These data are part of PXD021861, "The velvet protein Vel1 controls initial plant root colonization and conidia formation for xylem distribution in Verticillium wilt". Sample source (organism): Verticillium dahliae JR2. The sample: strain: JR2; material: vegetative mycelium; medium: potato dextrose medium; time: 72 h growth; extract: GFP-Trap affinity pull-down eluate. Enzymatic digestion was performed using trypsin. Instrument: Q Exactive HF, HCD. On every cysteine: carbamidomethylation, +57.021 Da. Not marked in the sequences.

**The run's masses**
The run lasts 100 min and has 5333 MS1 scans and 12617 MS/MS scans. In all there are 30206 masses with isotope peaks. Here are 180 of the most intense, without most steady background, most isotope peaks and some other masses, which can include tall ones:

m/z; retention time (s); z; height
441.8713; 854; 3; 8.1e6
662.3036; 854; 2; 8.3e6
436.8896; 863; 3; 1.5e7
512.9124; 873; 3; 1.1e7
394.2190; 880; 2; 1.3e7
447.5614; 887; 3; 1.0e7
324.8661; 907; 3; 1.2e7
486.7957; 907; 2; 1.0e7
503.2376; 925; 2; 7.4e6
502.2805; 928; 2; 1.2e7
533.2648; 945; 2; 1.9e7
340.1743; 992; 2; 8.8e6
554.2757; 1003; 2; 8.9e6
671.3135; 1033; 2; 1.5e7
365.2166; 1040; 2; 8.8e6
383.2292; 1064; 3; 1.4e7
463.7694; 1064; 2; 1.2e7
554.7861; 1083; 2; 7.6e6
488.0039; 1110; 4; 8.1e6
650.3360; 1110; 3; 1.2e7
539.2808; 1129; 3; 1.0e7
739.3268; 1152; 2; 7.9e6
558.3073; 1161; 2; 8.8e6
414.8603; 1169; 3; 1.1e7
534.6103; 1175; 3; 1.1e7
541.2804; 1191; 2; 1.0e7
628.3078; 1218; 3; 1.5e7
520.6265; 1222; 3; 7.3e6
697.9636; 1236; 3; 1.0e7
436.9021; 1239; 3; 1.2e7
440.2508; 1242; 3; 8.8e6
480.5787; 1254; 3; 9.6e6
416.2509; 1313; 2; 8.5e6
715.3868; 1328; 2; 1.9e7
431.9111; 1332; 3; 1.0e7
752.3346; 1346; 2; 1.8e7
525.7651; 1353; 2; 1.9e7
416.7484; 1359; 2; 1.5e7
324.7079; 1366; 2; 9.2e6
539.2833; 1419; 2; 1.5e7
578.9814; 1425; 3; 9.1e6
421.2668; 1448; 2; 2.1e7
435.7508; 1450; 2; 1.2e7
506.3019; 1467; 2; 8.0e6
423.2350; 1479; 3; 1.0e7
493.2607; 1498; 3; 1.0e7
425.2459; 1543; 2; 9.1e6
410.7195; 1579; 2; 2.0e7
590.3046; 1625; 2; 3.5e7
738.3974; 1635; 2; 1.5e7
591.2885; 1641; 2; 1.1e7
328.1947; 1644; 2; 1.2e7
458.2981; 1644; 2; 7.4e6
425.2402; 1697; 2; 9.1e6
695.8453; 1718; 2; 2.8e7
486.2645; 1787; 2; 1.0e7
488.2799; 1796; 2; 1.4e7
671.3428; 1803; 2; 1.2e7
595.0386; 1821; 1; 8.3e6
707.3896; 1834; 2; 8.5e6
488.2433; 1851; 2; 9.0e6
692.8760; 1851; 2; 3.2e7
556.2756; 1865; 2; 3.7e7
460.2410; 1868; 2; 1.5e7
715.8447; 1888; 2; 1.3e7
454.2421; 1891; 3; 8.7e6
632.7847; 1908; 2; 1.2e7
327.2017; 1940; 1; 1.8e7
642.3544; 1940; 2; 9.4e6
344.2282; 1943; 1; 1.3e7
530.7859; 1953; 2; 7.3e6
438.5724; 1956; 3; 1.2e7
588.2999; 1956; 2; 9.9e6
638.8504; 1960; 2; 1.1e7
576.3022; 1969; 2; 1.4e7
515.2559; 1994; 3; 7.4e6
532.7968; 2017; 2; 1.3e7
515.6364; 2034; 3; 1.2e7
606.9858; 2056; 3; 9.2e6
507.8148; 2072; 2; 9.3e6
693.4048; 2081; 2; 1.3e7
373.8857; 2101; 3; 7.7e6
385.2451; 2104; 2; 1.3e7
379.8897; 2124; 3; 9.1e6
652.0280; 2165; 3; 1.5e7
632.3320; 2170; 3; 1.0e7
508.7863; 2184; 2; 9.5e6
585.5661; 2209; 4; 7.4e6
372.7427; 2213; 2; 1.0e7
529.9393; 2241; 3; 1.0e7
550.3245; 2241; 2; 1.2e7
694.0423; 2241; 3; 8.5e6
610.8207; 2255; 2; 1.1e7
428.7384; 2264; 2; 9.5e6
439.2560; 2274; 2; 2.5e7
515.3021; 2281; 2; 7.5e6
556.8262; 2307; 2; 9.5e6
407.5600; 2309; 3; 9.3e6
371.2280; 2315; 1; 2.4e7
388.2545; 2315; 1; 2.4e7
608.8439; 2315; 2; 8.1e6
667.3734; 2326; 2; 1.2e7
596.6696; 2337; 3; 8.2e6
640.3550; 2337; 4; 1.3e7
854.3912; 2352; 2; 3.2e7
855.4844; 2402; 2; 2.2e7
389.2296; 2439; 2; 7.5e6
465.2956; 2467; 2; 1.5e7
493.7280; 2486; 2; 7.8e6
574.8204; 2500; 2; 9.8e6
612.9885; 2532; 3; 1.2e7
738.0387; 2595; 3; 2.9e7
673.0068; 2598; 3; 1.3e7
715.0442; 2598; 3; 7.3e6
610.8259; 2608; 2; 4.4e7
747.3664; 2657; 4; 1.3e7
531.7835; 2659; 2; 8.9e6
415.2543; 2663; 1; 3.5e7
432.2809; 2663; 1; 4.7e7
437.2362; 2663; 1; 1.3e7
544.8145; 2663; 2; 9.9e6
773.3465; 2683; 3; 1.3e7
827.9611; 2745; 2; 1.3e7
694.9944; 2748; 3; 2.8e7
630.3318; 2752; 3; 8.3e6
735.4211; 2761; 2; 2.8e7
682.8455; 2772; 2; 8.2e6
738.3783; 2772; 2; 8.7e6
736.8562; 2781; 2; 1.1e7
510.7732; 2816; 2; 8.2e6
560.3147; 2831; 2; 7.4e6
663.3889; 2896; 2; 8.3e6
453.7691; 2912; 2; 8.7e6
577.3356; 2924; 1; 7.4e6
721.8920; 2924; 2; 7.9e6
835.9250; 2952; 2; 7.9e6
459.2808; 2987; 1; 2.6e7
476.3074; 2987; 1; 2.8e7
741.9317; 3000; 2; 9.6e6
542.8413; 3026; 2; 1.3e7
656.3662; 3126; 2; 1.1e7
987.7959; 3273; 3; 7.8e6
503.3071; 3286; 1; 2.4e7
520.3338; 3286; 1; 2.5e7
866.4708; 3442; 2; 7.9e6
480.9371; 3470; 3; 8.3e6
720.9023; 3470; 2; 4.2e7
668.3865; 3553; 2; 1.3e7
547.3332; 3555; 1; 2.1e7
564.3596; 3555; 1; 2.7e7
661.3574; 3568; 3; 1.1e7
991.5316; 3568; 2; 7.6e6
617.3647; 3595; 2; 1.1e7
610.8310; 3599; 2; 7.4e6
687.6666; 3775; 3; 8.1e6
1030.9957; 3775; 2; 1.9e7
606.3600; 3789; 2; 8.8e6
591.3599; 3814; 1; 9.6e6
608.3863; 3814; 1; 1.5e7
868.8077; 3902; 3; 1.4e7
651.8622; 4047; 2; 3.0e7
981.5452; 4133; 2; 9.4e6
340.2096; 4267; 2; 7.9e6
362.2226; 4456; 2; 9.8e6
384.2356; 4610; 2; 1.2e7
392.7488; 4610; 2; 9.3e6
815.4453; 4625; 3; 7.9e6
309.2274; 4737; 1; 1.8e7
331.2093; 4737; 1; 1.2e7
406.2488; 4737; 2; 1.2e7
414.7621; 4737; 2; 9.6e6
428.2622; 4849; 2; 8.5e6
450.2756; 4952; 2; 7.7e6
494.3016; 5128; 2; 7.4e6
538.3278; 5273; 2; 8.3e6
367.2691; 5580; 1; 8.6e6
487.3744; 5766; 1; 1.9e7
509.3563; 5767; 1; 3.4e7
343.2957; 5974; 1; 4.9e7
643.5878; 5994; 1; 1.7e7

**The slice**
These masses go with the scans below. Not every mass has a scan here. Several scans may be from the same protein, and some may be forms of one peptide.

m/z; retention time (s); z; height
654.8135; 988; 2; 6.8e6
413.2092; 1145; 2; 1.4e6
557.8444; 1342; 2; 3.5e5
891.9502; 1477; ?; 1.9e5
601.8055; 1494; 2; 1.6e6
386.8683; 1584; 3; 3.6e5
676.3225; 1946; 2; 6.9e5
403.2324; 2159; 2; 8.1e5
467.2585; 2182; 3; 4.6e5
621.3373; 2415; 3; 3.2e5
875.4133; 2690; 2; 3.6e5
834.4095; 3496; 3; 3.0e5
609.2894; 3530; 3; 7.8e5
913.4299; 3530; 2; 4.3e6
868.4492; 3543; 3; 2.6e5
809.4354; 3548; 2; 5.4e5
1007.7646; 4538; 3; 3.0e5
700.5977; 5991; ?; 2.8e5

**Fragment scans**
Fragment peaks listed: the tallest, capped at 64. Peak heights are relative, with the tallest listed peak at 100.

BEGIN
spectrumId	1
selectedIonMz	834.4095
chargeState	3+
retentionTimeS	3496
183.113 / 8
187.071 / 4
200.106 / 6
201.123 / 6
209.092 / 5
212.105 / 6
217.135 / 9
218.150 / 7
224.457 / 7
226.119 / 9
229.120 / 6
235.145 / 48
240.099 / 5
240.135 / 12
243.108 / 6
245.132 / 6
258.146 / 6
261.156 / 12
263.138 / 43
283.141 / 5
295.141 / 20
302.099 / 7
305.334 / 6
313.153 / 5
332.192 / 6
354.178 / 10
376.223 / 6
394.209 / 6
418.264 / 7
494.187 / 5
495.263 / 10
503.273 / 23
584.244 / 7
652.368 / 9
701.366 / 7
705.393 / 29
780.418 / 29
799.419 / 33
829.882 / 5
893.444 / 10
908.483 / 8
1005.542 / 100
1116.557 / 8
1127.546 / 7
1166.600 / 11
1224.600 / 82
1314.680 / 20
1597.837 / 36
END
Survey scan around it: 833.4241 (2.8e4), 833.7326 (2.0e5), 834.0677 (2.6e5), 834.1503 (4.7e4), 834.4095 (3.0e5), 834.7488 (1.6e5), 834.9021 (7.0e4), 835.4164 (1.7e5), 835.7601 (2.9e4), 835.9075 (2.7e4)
Matched peaks: -
Peptide call: no confident match

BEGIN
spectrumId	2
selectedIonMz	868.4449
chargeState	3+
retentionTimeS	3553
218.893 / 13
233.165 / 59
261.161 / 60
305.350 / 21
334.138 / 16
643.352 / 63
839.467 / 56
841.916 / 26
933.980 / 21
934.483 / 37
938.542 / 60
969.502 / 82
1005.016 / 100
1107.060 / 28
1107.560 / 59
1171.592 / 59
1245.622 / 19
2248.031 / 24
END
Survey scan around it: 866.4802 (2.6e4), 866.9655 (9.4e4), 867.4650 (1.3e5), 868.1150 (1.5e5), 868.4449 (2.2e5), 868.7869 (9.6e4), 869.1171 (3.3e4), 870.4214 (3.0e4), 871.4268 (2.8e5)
Matched peaks: 643.352 y6; 839.467 y8 +PV; 938.542 y9 +V; 841.916 y16^2; 933.980 y18^2 +AL; 969.502 y19^2 +A; 1005.016 y20^2 +A; 1107.060 y22^2 +GF; 1171.592 y23^2 +E; 261.161 b2 +LF; 233.165 a2; 334.138 internal FEG; 934.483 y18^2 13C; 1107.560 y22^2 13C
Peptide call: LFEGFAAALASGREEDVPVPATQAR with an M+1 precursor, 90%
Source protein: Oxidoreductase (VDGE_04722, A0A444S6V7)

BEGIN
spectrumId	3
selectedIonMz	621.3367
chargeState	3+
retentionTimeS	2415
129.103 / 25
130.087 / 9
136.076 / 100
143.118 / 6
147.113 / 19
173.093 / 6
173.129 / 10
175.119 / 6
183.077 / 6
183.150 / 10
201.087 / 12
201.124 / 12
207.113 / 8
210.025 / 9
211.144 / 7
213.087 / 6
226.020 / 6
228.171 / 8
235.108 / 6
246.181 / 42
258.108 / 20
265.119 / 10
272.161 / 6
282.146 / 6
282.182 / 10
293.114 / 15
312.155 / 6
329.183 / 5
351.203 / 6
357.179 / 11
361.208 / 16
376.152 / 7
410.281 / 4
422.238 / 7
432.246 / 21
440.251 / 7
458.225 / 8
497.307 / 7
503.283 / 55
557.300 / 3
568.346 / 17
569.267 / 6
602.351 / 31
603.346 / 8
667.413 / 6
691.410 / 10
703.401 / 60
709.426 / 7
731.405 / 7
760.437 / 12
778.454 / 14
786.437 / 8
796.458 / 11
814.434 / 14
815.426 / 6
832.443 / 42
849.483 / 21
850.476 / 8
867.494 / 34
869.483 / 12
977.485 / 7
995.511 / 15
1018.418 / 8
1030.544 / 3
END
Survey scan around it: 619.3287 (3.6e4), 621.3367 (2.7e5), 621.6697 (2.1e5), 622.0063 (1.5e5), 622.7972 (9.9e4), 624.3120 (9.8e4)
Matched peaks: 147.113 y1 +K; 246.181 y2 +V; 361.208 y3 +D; 432.246 y4 +A; 503.283 y5 +A; 602.351 y6 +V; 703.401 y7 +T; 832.443 y8 +E; 995.511 y9 +Y; 201.087 b2 +EA; 709.426 b7; 796.458 b8 +S; 867.494 b9 +A; 129.103 y1-H2O; 130.087 y1-NH3; 228.171 y2-H2O; 814.434 y8-H2O; 183.077 b2-H2O; 282.146 b3-H2O; 691.410 b7-H2O; 778.454 b8-H2O; 849.483 b9-H2O; 850.476 b9-NH3; 173.093 a2; 272.161 a3; 173.129 internal TV-CO; 183.150 internal PL-CO; 201.124 internal TV; 207.113 internal AY-CO; 211.144 internal PL; 235.108 internal AY; 258.108 internal AAD; 265.119 internal YE-CO; 282.182 internal PLA; 293.114 internal YE; 357.179 internal VAAD; 440.251 internal PLASA; 136.076 imm(Y)
Peptide call: EAVKPLASAYETVAADVK, 99%
Source protein: cysteine--tRNA ligase (BJF96_g6768, A0A2J8CUM2)

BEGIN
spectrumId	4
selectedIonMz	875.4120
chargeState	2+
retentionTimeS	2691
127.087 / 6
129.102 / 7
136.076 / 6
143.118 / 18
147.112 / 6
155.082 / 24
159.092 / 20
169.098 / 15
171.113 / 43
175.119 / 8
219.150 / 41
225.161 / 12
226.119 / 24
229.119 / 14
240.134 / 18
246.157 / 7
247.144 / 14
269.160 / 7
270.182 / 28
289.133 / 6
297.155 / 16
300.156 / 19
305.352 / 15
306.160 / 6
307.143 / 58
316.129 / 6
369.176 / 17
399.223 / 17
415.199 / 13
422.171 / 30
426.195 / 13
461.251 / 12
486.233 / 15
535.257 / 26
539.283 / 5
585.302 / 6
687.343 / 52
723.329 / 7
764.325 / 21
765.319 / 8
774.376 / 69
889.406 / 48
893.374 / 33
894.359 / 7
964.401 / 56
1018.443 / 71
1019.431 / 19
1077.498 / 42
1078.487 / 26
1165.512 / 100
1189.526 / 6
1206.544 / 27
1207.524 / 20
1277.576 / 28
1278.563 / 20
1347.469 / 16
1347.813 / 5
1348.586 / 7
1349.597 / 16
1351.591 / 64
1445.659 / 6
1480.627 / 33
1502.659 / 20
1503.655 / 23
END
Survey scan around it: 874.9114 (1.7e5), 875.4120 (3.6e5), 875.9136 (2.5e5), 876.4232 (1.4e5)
Matched peaks: 175.119 y1 +R; 246.157 y2 +A; 461.251 y4 +SQ; 687.343 y6 +PE; 774.376 y7 +S; 889.406 y8 +D; 1018.443 y9 +E; 1165.512 y10 +F; 1351.591 y11 +W; 1480.627 y12 +E; 171.113 b2 +VA; 270.182 b3 +V; 399.223 b4 +E; 585.302 b5 +W; 143.118 a2; 229.119 internal VE; 300.156 internal AVE; 316.129 internal EW; 415.199 internal VEW; 486.233 internal AVEW; 159.092 imm(W)
Peptide call: VAVEWFEDSPESQAR, 99%
Source protein: Mitotic checkpoint protein BUB3 (BJF96_g7904, A0A2J8D7J8)

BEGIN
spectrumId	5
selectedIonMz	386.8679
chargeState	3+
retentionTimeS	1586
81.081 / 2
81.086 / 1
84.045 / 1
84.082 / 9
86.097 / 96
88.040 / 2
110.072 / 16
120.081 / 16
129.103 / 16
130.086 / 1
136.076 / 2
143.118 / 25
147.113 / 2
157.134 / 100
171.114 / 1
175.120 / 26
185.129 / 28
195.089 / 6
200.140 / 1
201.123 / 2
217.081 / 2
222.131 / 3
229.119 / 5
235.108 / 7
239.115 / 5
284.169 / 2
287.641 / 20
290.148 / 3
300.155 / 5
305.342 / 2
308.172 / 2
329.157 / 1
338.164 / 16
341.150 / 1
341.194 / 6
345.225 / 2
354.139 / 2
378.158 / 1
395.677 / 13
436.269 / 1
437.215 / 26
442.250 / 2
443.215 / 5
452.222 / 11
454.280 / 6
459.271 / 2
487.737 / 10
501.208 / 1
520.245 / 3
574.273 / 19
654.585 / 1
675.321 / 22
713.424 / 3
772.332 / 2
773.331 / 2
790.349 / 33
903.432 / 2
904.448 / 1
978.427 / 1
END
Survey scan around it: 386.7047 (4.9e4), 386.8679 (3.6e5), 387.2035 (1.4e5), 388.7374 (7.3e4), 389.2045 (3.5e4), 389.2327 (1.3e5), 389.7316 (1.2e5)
Matched peaks: 175.120 y1 +R; 290.148 y2 +D; 437.215 y3 +F; 574.273 y4 +H; 287.641 y4^2; 675.321 y5 +T; 338.164 y5^2; 790.349 y6 +D; 395.677 y6^2; 903.432 y7 +L; 452.222 y7^2; 487.737 y8^2 +A; 185.129 b2 +AL; 329.157 y5-H2O^2; 772.332 y6-H2O; 773.331 y6-NH3; 443.215 y7-H2O^2; 157.134 a2; 201.123 internal LD-CO; 217.081 internal DT; 229.119 internal LD; 239.115 internal TH; 300.155 internal ALD; 354.139 internal DTH; 501.208 internal DTHF; 86.097 imm(L/I); 88.040 imm(D); 110.072 imm(H); 120.081 imm(F)
Peptide call: ALALDTHFDR, 99%
Source protein: Oxidoreductase (VDGE_04722, A0A444S6V7)

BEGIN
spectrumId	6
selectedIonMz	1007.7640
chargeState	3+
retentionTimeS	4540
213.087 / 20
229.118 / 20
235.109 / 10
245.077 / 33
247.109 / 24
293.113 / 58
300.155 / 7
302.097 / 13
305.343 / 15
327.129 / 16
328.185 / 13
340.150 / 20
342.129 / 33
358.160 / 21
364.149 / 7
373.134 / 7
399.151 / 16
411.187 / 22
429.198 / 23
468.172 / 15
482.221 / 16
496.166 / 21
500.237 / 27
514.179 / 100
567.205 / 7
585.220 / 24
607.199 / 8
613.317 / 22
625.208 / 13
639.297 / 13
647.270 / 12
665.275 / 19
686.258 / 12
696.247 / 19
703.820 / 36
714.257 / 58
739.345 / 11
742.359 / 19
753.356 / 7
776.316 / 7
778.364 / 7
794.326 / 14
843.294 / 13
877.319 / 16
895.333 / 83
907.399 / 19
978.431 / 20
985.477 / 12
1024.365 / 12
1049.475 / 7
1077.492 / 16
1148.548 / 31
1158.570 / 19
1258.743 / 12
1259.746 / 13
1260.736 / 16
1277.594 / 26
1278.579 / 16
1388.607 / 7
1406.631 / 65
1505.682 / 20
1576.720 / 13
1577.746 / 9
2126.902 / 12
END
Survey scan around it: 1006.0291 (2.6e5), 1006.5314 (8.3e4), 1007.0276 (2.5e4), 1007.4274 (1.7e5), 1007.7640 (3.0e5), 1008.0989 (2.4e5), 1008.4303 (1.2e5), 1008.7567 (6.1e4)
Matched peaks: -
Peptide call: unassigned

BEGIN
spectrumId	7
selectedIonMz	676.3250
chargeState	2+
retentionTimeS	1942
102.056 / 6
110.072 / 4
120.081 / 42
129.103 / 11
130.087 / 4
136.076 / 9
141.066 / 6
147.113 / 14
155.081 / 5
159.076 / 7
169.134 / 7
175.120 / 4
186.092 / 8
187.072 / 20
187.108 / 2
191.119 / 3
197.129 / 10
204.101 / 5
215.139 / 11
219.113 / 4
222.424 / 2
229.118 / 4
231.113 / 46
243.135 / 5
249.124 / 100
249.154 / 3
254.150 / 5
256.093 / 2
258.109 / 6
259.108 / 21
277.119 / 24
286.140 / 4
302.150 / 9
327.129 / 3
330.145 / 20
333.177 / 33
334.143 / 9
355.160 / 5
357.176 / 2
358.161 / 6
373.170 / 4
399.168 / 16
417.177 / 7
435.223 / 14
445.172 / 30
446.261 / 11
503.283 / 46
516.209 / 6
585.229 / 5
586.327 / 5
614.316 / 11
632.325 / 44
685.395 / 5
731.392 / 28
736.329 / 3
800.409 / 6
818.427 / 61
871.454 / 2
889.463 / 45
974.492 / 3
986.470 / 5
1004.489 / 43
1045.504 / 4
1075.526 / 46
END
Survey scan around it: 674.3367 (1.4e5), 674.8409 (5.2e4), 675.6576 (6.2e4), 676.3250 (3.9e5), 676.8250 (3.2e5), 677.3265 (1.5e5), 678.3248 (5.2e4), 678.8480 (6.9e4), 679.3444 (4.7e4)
Matched peaks: 147.113 y1 +K; 333.177 y3 +GE; 446.261 y4 +L; 503.283 y5 +G; 632.325 y6 +E; 731.392 y7 +V; 818.427 y8 +S; 889.463 y9 +A; 1004.489 y10 +D; 1075.526 y11 +A; 277.119 b2 +EF; 129.103 y1-H2O; 130.087 y1-NH3; 614.316 y6-H2O; 800.409 y8-H2O; 871.454 y9-H2O; 986.470 y10-H2O; 259.108 b2-H2O; 330.145 b3-H2O; 445.172 b4-H2O; 516.209 b5-H2O; 102.056 a1; 249.124 a2; 141.066 internal AS-H2O; 159.076 internal AS; 187.072 internal AD; 187.108 internal SV; 191.119 internal FA-CO; 219.113 internal FA; 229.118 internal VE; 258.109 internal ADA; 286.140 internal VEG; 357.176 internal EGLG; 373.170 internal DASV; 120.081 imm(F)
Peptide call: EFADASVEGLGEK, 99%
Source protein: Phosphatidylinositol transfer protein SFH5 (BJF96_g8047, A0A2J8BV69)

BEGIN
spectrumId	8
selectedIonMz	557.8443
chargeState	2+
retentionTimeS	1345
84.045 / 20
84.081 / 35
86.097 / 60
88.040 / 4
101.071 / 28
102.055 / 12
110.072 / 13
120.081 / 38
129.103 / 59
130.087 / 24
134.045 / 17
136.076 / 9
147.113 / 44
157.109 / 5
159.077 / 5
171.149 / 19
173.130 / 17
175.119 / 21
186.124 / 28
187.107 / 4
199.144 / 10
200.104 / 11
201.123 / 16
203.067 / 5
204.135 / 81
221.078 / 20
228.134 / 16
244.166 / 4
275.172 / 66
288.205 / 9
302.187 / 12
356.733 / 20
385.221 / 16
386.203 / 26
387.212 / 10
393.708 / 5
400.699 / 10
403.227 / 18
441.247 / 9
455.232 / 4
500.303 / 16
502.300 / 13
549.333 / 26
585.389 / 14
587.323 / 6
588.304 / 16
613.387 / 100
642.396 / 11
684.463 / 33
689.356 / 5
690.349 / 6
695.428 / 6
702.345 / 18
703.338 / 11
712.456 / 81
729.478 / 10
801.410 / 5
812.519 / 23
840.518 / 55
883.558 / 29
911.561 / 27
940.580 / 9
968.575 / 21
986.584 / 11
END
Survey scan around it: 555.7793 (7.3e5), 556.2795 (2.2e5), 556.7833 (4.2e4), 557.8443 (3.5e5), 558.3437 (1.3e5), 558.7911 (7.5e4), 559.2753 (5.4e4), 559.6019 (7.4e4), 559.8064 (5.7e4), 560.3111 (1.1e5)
Matched peaks: 147.113 y1 +K; 204.135 y2 +G; 275.172 y3 +A; 403.227 y4 +Q; 502.300 y5 +V; 500.303 b4; 613.387 b5 +L; 712.456 b6 +V; 356.733 b6^2; 840.518 b7 +Q; 911.561 b8 +A; 968.575 b9 +G; 129.103 y1-H2O; 130.087 y1-NH3; 186.124 y2-H2O; 187.107 y2-NH3; 385.221 y4-H2O; 386.203 y4-NH3; 695.428 b6-NH3; 585.389 a5; 684.463 a6; 812.519 a7; 883.558 a8; 940.580 a9; 549.333 precursor-NH3^2; 200.104 internal QA; 228.134 internal VQ; 84.045 imm(Q-NH3); 84.081 imm(K-NH3); 86.097 imm(L/I); 101.071 imm(Q)
Peptide call: RVMLLVQAGK, 99%
Source protein: 6-phosphogluconate dehydrogenase, decarboxylating (VDGE_04413, A0A444S3I9)

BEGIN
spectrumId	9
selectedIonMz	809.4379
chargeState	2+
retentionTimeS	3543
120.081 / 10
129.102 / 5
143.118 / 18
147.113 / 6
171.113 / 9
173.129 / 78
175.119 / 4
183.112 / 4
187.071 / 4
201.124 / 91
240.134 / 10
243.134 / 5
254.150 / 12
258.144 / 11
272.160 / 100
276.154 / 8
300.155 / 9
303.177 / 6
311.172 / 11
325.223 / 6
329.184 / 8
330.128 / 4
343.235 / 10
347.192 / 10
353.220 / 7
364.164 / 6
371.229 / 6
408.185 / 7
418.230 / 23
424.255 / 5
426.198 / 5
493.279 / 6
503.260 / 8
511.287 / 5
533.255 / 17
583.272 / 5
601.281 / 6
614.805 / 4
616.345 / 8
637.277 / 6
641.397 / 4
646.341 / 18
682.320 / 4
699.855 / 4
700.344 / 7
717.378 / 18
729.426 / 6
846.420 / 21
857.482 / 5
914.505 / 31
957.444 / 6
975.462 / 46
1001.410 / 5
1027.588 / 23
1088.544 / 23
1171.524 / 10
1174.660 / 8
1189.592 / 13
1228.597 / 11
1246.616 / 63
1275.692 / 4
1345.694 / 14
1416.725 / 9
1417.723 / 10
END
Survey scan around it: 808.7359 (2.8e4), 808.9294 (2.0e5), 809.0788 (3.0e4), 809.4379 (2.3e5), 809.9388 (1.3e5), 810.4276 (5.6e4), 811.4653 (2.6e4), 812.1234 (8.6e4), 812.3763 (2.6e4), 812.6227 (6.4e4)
Matched peaks: 175.119 y1 +R; 303.177 y2 +Q; 503.260 y4 +AE; 616.345 y5 +I; 729.426 y6 +I; 857.482 y7 +Q; 914.505 y8 +G; 1027.588 y9 +L; 1174.660 y10 +F; 1275.692 y11 +T; 426.198 b4-H2O; 201.124 a2; 120.081 imm(F)
Peptide call: EVNTFLGQIIAEQR, 99%
Source protein: NADPH--cytochrome P450 reductase (cprA, A0A2J8E589)

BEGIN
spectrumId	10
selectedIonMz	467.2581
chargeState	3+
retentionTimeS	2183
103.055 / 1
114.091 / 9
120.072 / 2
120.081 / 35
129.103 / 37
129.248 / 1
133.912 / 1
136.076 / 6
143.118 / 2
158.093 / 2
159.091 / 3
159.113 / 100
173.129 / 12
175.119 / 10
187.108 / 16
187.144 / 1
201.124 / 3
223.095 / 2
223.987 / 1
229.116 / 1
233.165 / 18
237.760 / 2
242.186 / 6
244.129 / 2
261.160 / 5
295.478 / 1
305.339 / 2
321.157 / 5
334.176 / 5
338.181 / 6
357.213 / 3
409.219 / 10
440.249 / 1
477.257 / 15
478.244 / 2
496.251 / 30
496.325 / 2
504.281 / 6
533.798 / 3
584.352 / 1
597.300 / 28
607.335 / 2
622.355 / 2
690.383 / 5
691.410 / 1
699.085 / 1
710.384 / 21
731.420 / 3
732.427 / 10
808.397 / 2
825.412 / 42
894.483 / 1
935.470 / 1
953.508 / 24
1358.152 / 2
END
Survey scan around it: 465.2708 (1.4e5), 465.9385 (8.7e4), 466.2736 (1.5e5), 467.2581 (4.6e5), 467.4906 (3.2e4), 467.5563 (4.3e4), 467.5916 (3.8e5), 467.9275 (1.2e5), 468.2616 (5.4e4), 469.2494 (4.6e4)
Matched peaks: 175.119 y1 +R; 338.181 y2 +Y; 409.219 y3 +A; 496.251 y4 +S; 597.300 y5 +T; 710.384 y6 +I; 825.412 y7 +D; 953.508 y8 +K; 477.257 y8^2; 533.798 y9^2 +L; 607.335 y10^2 +F; 187.108 b2 +SV; 334.176 b3 +F; 690.383 b6 +LKD; 158.093 y1-NH3; 321.157 y2-NH3; 478.244 y4-H2O; 159.113 a2; 201.124 internal DI-CO; 229.116 internal DI; 233.165 internal FL-CO; 242.186 internal LK; 244.129 internal KD; 261.160 internal FL; 357.213 internal LKD; 504.281 internal FLKD; 120.081 imm(F); 136.076 imm(Y)
Peptide call: SVFLKDITSAYR, 99%
Source protein: 6-phosphogluconate dehydrogenase, decarboxylating (VDGE_04413, A0A444S3I9)

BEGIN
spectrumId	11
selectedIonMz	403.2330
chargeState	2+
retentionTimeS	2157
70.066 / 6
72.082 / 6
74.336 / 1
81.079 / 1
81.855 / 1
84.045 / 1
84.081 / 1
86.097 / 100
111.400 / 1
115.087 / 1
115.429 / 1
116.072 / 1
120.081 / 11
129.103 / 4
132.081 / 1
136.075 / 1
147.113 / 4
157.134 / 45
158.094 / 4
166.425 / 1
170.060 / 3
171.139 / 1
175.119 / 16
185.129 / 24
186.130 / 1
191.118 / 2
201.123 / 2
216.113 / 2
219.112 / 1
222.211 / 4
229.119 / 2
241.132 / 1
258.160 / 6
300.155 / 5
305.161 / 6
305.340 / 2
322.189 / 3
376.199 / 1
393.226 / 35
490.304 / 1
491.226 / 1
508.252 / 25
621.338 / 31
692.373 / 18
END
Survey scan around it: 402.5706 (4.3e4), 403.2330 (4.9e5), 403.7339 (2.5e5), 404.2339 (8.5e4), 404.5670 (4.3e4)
Matched peaks: 175.119 y1 +R; 322.189 y2 +F; 393.226 y3 +A; 508.252 y4 +D; 621.338 y5 +L; 692.373 y6 +A; 185.129 b2 +LA; 158.094 y1-NH3; 305.161 y2-NH3; 376.199 y3-NH3; 491.226 y4-NH3; 157.134 a2; 191.118 internal AF-CO; 201.123 internal LD-CO; 219.112 internal AF; 229.119 internal LD; 300.155 internal ALD; 86.097 imm(L/I); 120.081 imm(F)
Peptide call: LALDAFR, 99%
Source protein: cysteine--tRNA ligase (BJF96_g6768, A0A2J8CUM2)

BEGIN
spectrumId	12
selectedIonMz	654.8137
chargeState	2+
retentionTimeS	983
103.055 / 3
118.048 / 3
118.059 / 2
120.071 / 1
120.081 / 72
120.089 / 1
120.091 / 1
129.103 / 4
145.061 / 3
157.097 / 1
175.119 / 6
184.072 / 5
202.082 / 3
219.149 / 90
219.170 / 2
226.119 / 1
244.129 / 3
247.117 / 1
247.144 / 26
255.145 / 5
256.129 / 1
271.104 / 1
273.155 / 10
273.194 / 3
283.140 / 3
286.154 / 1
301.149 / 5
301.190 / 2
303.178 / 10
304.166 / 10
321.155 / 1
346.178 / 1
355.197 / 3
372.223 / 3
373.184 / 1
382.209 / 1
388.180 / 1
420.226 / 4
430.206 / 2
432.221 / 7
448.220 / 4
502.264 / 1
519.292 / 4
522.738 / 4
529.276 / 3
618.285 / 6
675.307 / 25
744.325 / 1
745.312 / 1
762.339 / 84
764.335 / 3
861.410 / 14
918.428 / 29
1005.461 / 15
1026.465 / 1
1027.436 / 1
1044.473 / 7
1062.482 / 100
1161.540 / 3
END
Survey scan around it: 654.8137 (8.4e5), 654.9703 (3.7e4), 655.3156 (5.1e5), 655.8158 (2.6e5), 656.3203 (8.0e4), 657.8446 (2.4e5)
Matched peaks: 175.119 y1 +R; 303.178 y3 +GA; 432.221 y4 +E; 618.285 y6 +GE; 675.307 y7 +G; 762.339 y8 +S; 861.410 y9 +V; 918.428 y10 +G; 1005.461 y11 +S; 1062.482 y12 +G; 247.144 b2 +FV; 304.166 b3 +G; 448.220 b5 +SG; 744.325 y8-H2O; 745.312 y8-NH3; 1044.473 y12-H2O; 522.738 y12-H2O^2; 286.154 b3-H2O; 373.184 b4-H2O; 430.206 b5-H2O; 529.276 b6-H2O; 219.149 a2; 420.226 a5; 129.103 internal VG-CO; 145.061 internal GS; 157.097 internal VG; 184.072 internal GSG-H2O; 202.082 internal GSG; 226.119 internal VGS-H2O; 244.129 internal VGS; 301.149 internal VGSG; 120.081 imm(F)
Peptide call: FVGSGVSGGEEGAR, 99%
Source protein: 6-phosphogluconate dehydrogenase, decarboxylating (VDGE_04413, A0A444S3I9)

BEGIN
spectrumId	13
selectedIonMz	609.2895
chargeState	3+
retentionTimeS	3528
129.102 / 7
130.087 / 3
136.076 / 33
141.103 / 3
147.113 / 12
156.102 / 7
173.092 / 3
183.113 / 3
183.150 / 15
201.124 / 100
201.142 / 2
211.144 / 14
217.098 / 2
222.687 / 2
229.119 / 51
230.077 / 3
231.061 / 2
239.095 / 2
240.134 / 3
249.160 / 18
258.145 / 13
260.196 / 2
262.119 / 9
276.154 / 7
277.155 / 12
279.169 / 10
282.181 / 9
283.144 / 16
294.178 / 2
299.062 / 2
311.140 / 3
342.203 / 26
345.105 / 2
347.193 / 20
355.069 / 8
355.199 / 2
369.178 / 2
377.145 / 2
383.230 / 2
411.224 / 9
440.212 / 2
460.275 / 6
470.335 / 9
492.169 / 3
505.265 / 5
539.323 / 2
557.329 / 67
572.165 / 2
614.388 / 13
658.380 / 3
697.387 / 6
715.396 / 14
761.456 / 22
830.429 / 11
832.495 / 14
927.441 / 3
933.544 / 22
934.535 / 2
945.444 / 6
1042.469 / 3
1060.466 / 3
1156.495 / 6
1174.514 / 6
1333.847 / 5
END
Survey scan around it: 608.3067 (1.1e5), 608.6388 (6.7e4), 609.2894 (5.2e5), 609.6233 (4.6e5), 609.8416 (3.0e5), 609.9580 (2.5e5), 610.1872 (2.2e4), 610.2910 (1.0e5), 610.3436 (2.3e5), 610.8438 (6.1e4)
Matched peaks: 147.113 y1 +K; 276.154 y2 +E; 347.193 y3 +A; 460.275 y4 +L; 557.329 y5 +P; 279.169 y5^2; 658.380 y6 +T; 715.396 y7 +G; 830.429 y8 +D; 945.444 y9 +D; 1060.466 y10 +D; 1174.514 y11 +N; 229.119 b2 +DI; 342.203 b3 +L; 505.265 b4 +Y; 129.102 y1-H2O; 130.087 y1-NH3; 258.145 y2-H2O; 539.323 y5-H2O; 697.387 y7-H2O; 927.441 y9-H2O; 1042.469 y10-H2O; 1156.495 y11-H2O; 201.124 a2; 183.150 internal PL-CO; 211.144 internal PL; 230.077 internal ND; 231.061 internal DD; 249.160 internal LY-CO; 262.119 internal FN; 277.155 internal LY; 282.181 internal PLA; 283.144 internal YF-CO; 311.140 internal YF; 345.105 internal NDD; 377.145 internal FND; 383.230 internal TPLA; 411.224 internal PLAE; 492.169 internal FNDD; 136.076 imm(Y)
Peptide call: DILYFNDDDGTPLAEK, 99%
Source protein: 6-phosphogluconate dehydrogenase, decarboxylating (VDGE_04413, A0A444S3I9)

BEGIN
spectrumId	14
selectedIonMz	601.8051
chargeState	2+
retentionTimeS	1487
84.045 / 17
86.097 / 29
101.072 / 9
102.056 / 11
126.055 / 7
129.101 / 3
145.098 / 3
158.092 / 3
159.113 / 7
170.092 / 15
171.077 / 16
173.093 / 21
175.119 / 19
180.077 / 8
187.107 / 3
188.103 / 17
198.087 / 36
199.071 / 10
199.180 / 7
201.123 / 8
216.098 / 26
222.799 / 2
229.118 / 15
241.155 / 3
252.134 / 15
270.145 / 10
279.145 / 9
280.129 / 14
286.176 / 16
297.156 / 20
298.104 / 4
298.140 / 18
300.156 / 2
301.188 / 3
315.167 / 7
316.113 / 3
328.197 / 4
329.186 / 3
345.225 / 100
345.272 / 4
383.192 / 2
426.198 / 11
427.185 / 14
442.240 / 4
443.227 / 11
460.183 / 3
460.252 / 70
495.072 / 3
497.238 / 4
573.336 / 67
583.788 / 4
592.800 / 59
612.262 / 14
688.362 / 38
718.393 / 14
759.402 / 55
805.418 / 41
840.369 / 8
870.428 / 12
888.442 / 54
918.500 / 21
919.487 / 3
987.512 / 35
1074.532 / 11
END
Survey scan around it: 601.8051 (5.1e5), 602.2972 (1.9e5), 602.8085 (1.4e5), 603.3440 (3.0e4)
Matched peaks: -
Peptide call: not identified

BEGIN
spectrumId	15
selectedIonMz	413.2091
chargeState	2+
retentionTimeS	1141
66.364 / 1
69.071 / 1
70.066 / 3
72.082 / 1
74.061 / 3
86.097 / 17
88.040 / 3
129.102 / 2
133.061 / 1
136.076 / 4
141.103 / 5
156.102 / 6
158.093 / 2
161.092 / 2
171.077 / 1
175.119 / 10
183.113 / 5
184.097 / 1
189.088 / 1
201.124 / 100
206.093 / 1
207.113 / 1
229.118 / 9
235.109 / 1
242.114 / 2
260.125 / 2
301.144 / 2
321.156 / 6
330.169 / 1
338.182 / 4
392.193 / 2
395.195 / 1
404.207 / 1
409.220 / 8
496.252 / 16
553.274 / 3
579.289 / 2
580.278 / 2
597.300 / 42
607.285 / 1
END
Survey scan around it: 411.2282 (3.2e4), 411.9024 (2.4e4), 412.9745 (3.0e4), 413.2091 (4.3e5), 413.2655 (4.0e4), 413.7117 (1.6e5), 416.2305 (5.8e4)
Against scan 10, this peptide measures about 574.35 Da lighter. The peaks in common include that scan's y1, y2, y3, y4 and y5.
Matched peaks: 175.119 y1 +R; 338.182 y2 +Y; 409.220 y3 +A; 496.252 y4 +S; 597.300 y5 +T; 229.118 b2 +DI; 330.169 b3 +T; 158.093 y1-NH3; 321.156 y2-NH3; 392.193 y3-NH3; 579.289 y5-H2O; 580.278 y5-NH3; 88.040 a1; 201.124 a2; 404.207 precursor-H2O^2; 161.092 internal TS-CO; 171.077 internal TS-H2O; 189.088 internal TS; 207.113 internal AY-CO; 235.109 internal AY; 242.114 internal TSA-H2O; 260.125 internal TSA; 74.061 imm(T); 86.097 imm(L/I); 136.076 imm(Y)
Peptide call: DITSAYR, 99%
Source protein: 6-phosphogluconate dehydrogenase, decarboxylating (VDGE_04413, A0A444S3I9)

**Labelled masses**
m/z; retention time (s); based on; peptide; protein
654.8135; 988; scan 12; FVGSGVSGGEEGAR; 6-phosphogluconate dehydrogenase, decarboxylating (A0A444S3I9)
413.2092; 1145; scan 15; DITSAYR; 6-phosphogluconate dehydrogenase, decarboxylating (A0A444S3I9)
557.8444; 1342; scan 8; RVMLLVQAGK; 6-phosphogluconate dehydrogenase, decarboxylating (A0A444S3I9)
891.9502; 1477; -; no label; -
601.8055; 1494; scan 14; no label; -
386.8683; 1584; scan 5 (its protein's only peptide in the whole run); ALALDTHFDR; Oxidoreductase (A0A444S6V7) (rests on one peptide)
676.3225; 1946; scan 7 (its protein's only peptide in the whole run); EFADASVEGLGEK; Phosphatidylinositol transfer protein SFH5 (A0A2J8BV69) (rests on one peptide)
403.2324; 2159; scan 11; LALDAFR; cysteine--tRNA ligase (A0A2J8CUM2)
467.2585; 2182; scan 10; SVFLKDITSAYR; 6-phosphogluconate dehydrogenase, decarboxylating (A0A444S3I9)
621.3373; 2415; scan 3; EAVKPLASAYETVAADVK; cysteine--tRNA ligase (A0A2J8CUM2)
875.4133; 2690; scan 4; VAVEWFEDSPESQAR; Mitotic checkpoint protein BUB3 (A0A2J8D7J8)
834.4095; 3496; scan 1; no label; -
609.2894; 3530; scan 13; DILYFNDDDGTPLAEK; 6-phosphogluconate dehydrogenase, decarboxylating (A0A444S3I9)
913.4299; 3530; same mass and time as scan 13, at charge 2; DILYFNDDDGTPLAEK; 6-phosphogluconate dehydrogenase, decarboxylating (A0A444S3I9)
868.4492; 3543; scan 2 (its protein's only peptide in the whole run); LFEGFAAALASGREEDVPVPATQAR with an M+1 precursor; Oxidoreductase (A0A444S6V7) (rests on one peptide)
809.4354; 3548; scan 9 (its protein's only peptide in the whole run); EVNTFLGQIIAEQR; cprA (rests on one peptide)
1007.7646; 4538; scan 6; no label; -
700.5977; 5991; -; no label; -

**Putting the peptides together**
- Scans 2 and 5: 2 peptides of Oxidoreductase (VDGE_04722, A0A444S6V7). These scans cover residues 150-159 and 318-342 of its 364 residues.
- Scans 3 and 11: 2 peptides of cysteine--tRNA ligase (BJF96_g6768, A0A2J8CUM2). These scans cover residues 104-110 and 584-601 of its 804 residues.
- Scans 8, 10, 12, 13 and 15: 5 peptides of 6-phosphogluconate dehydrogenase, decarboxylating (VDGE_04413, A0A444S3I9). These scans cover residues 100-109, 153-166, 267-282 and 400-411 of its 520 residues.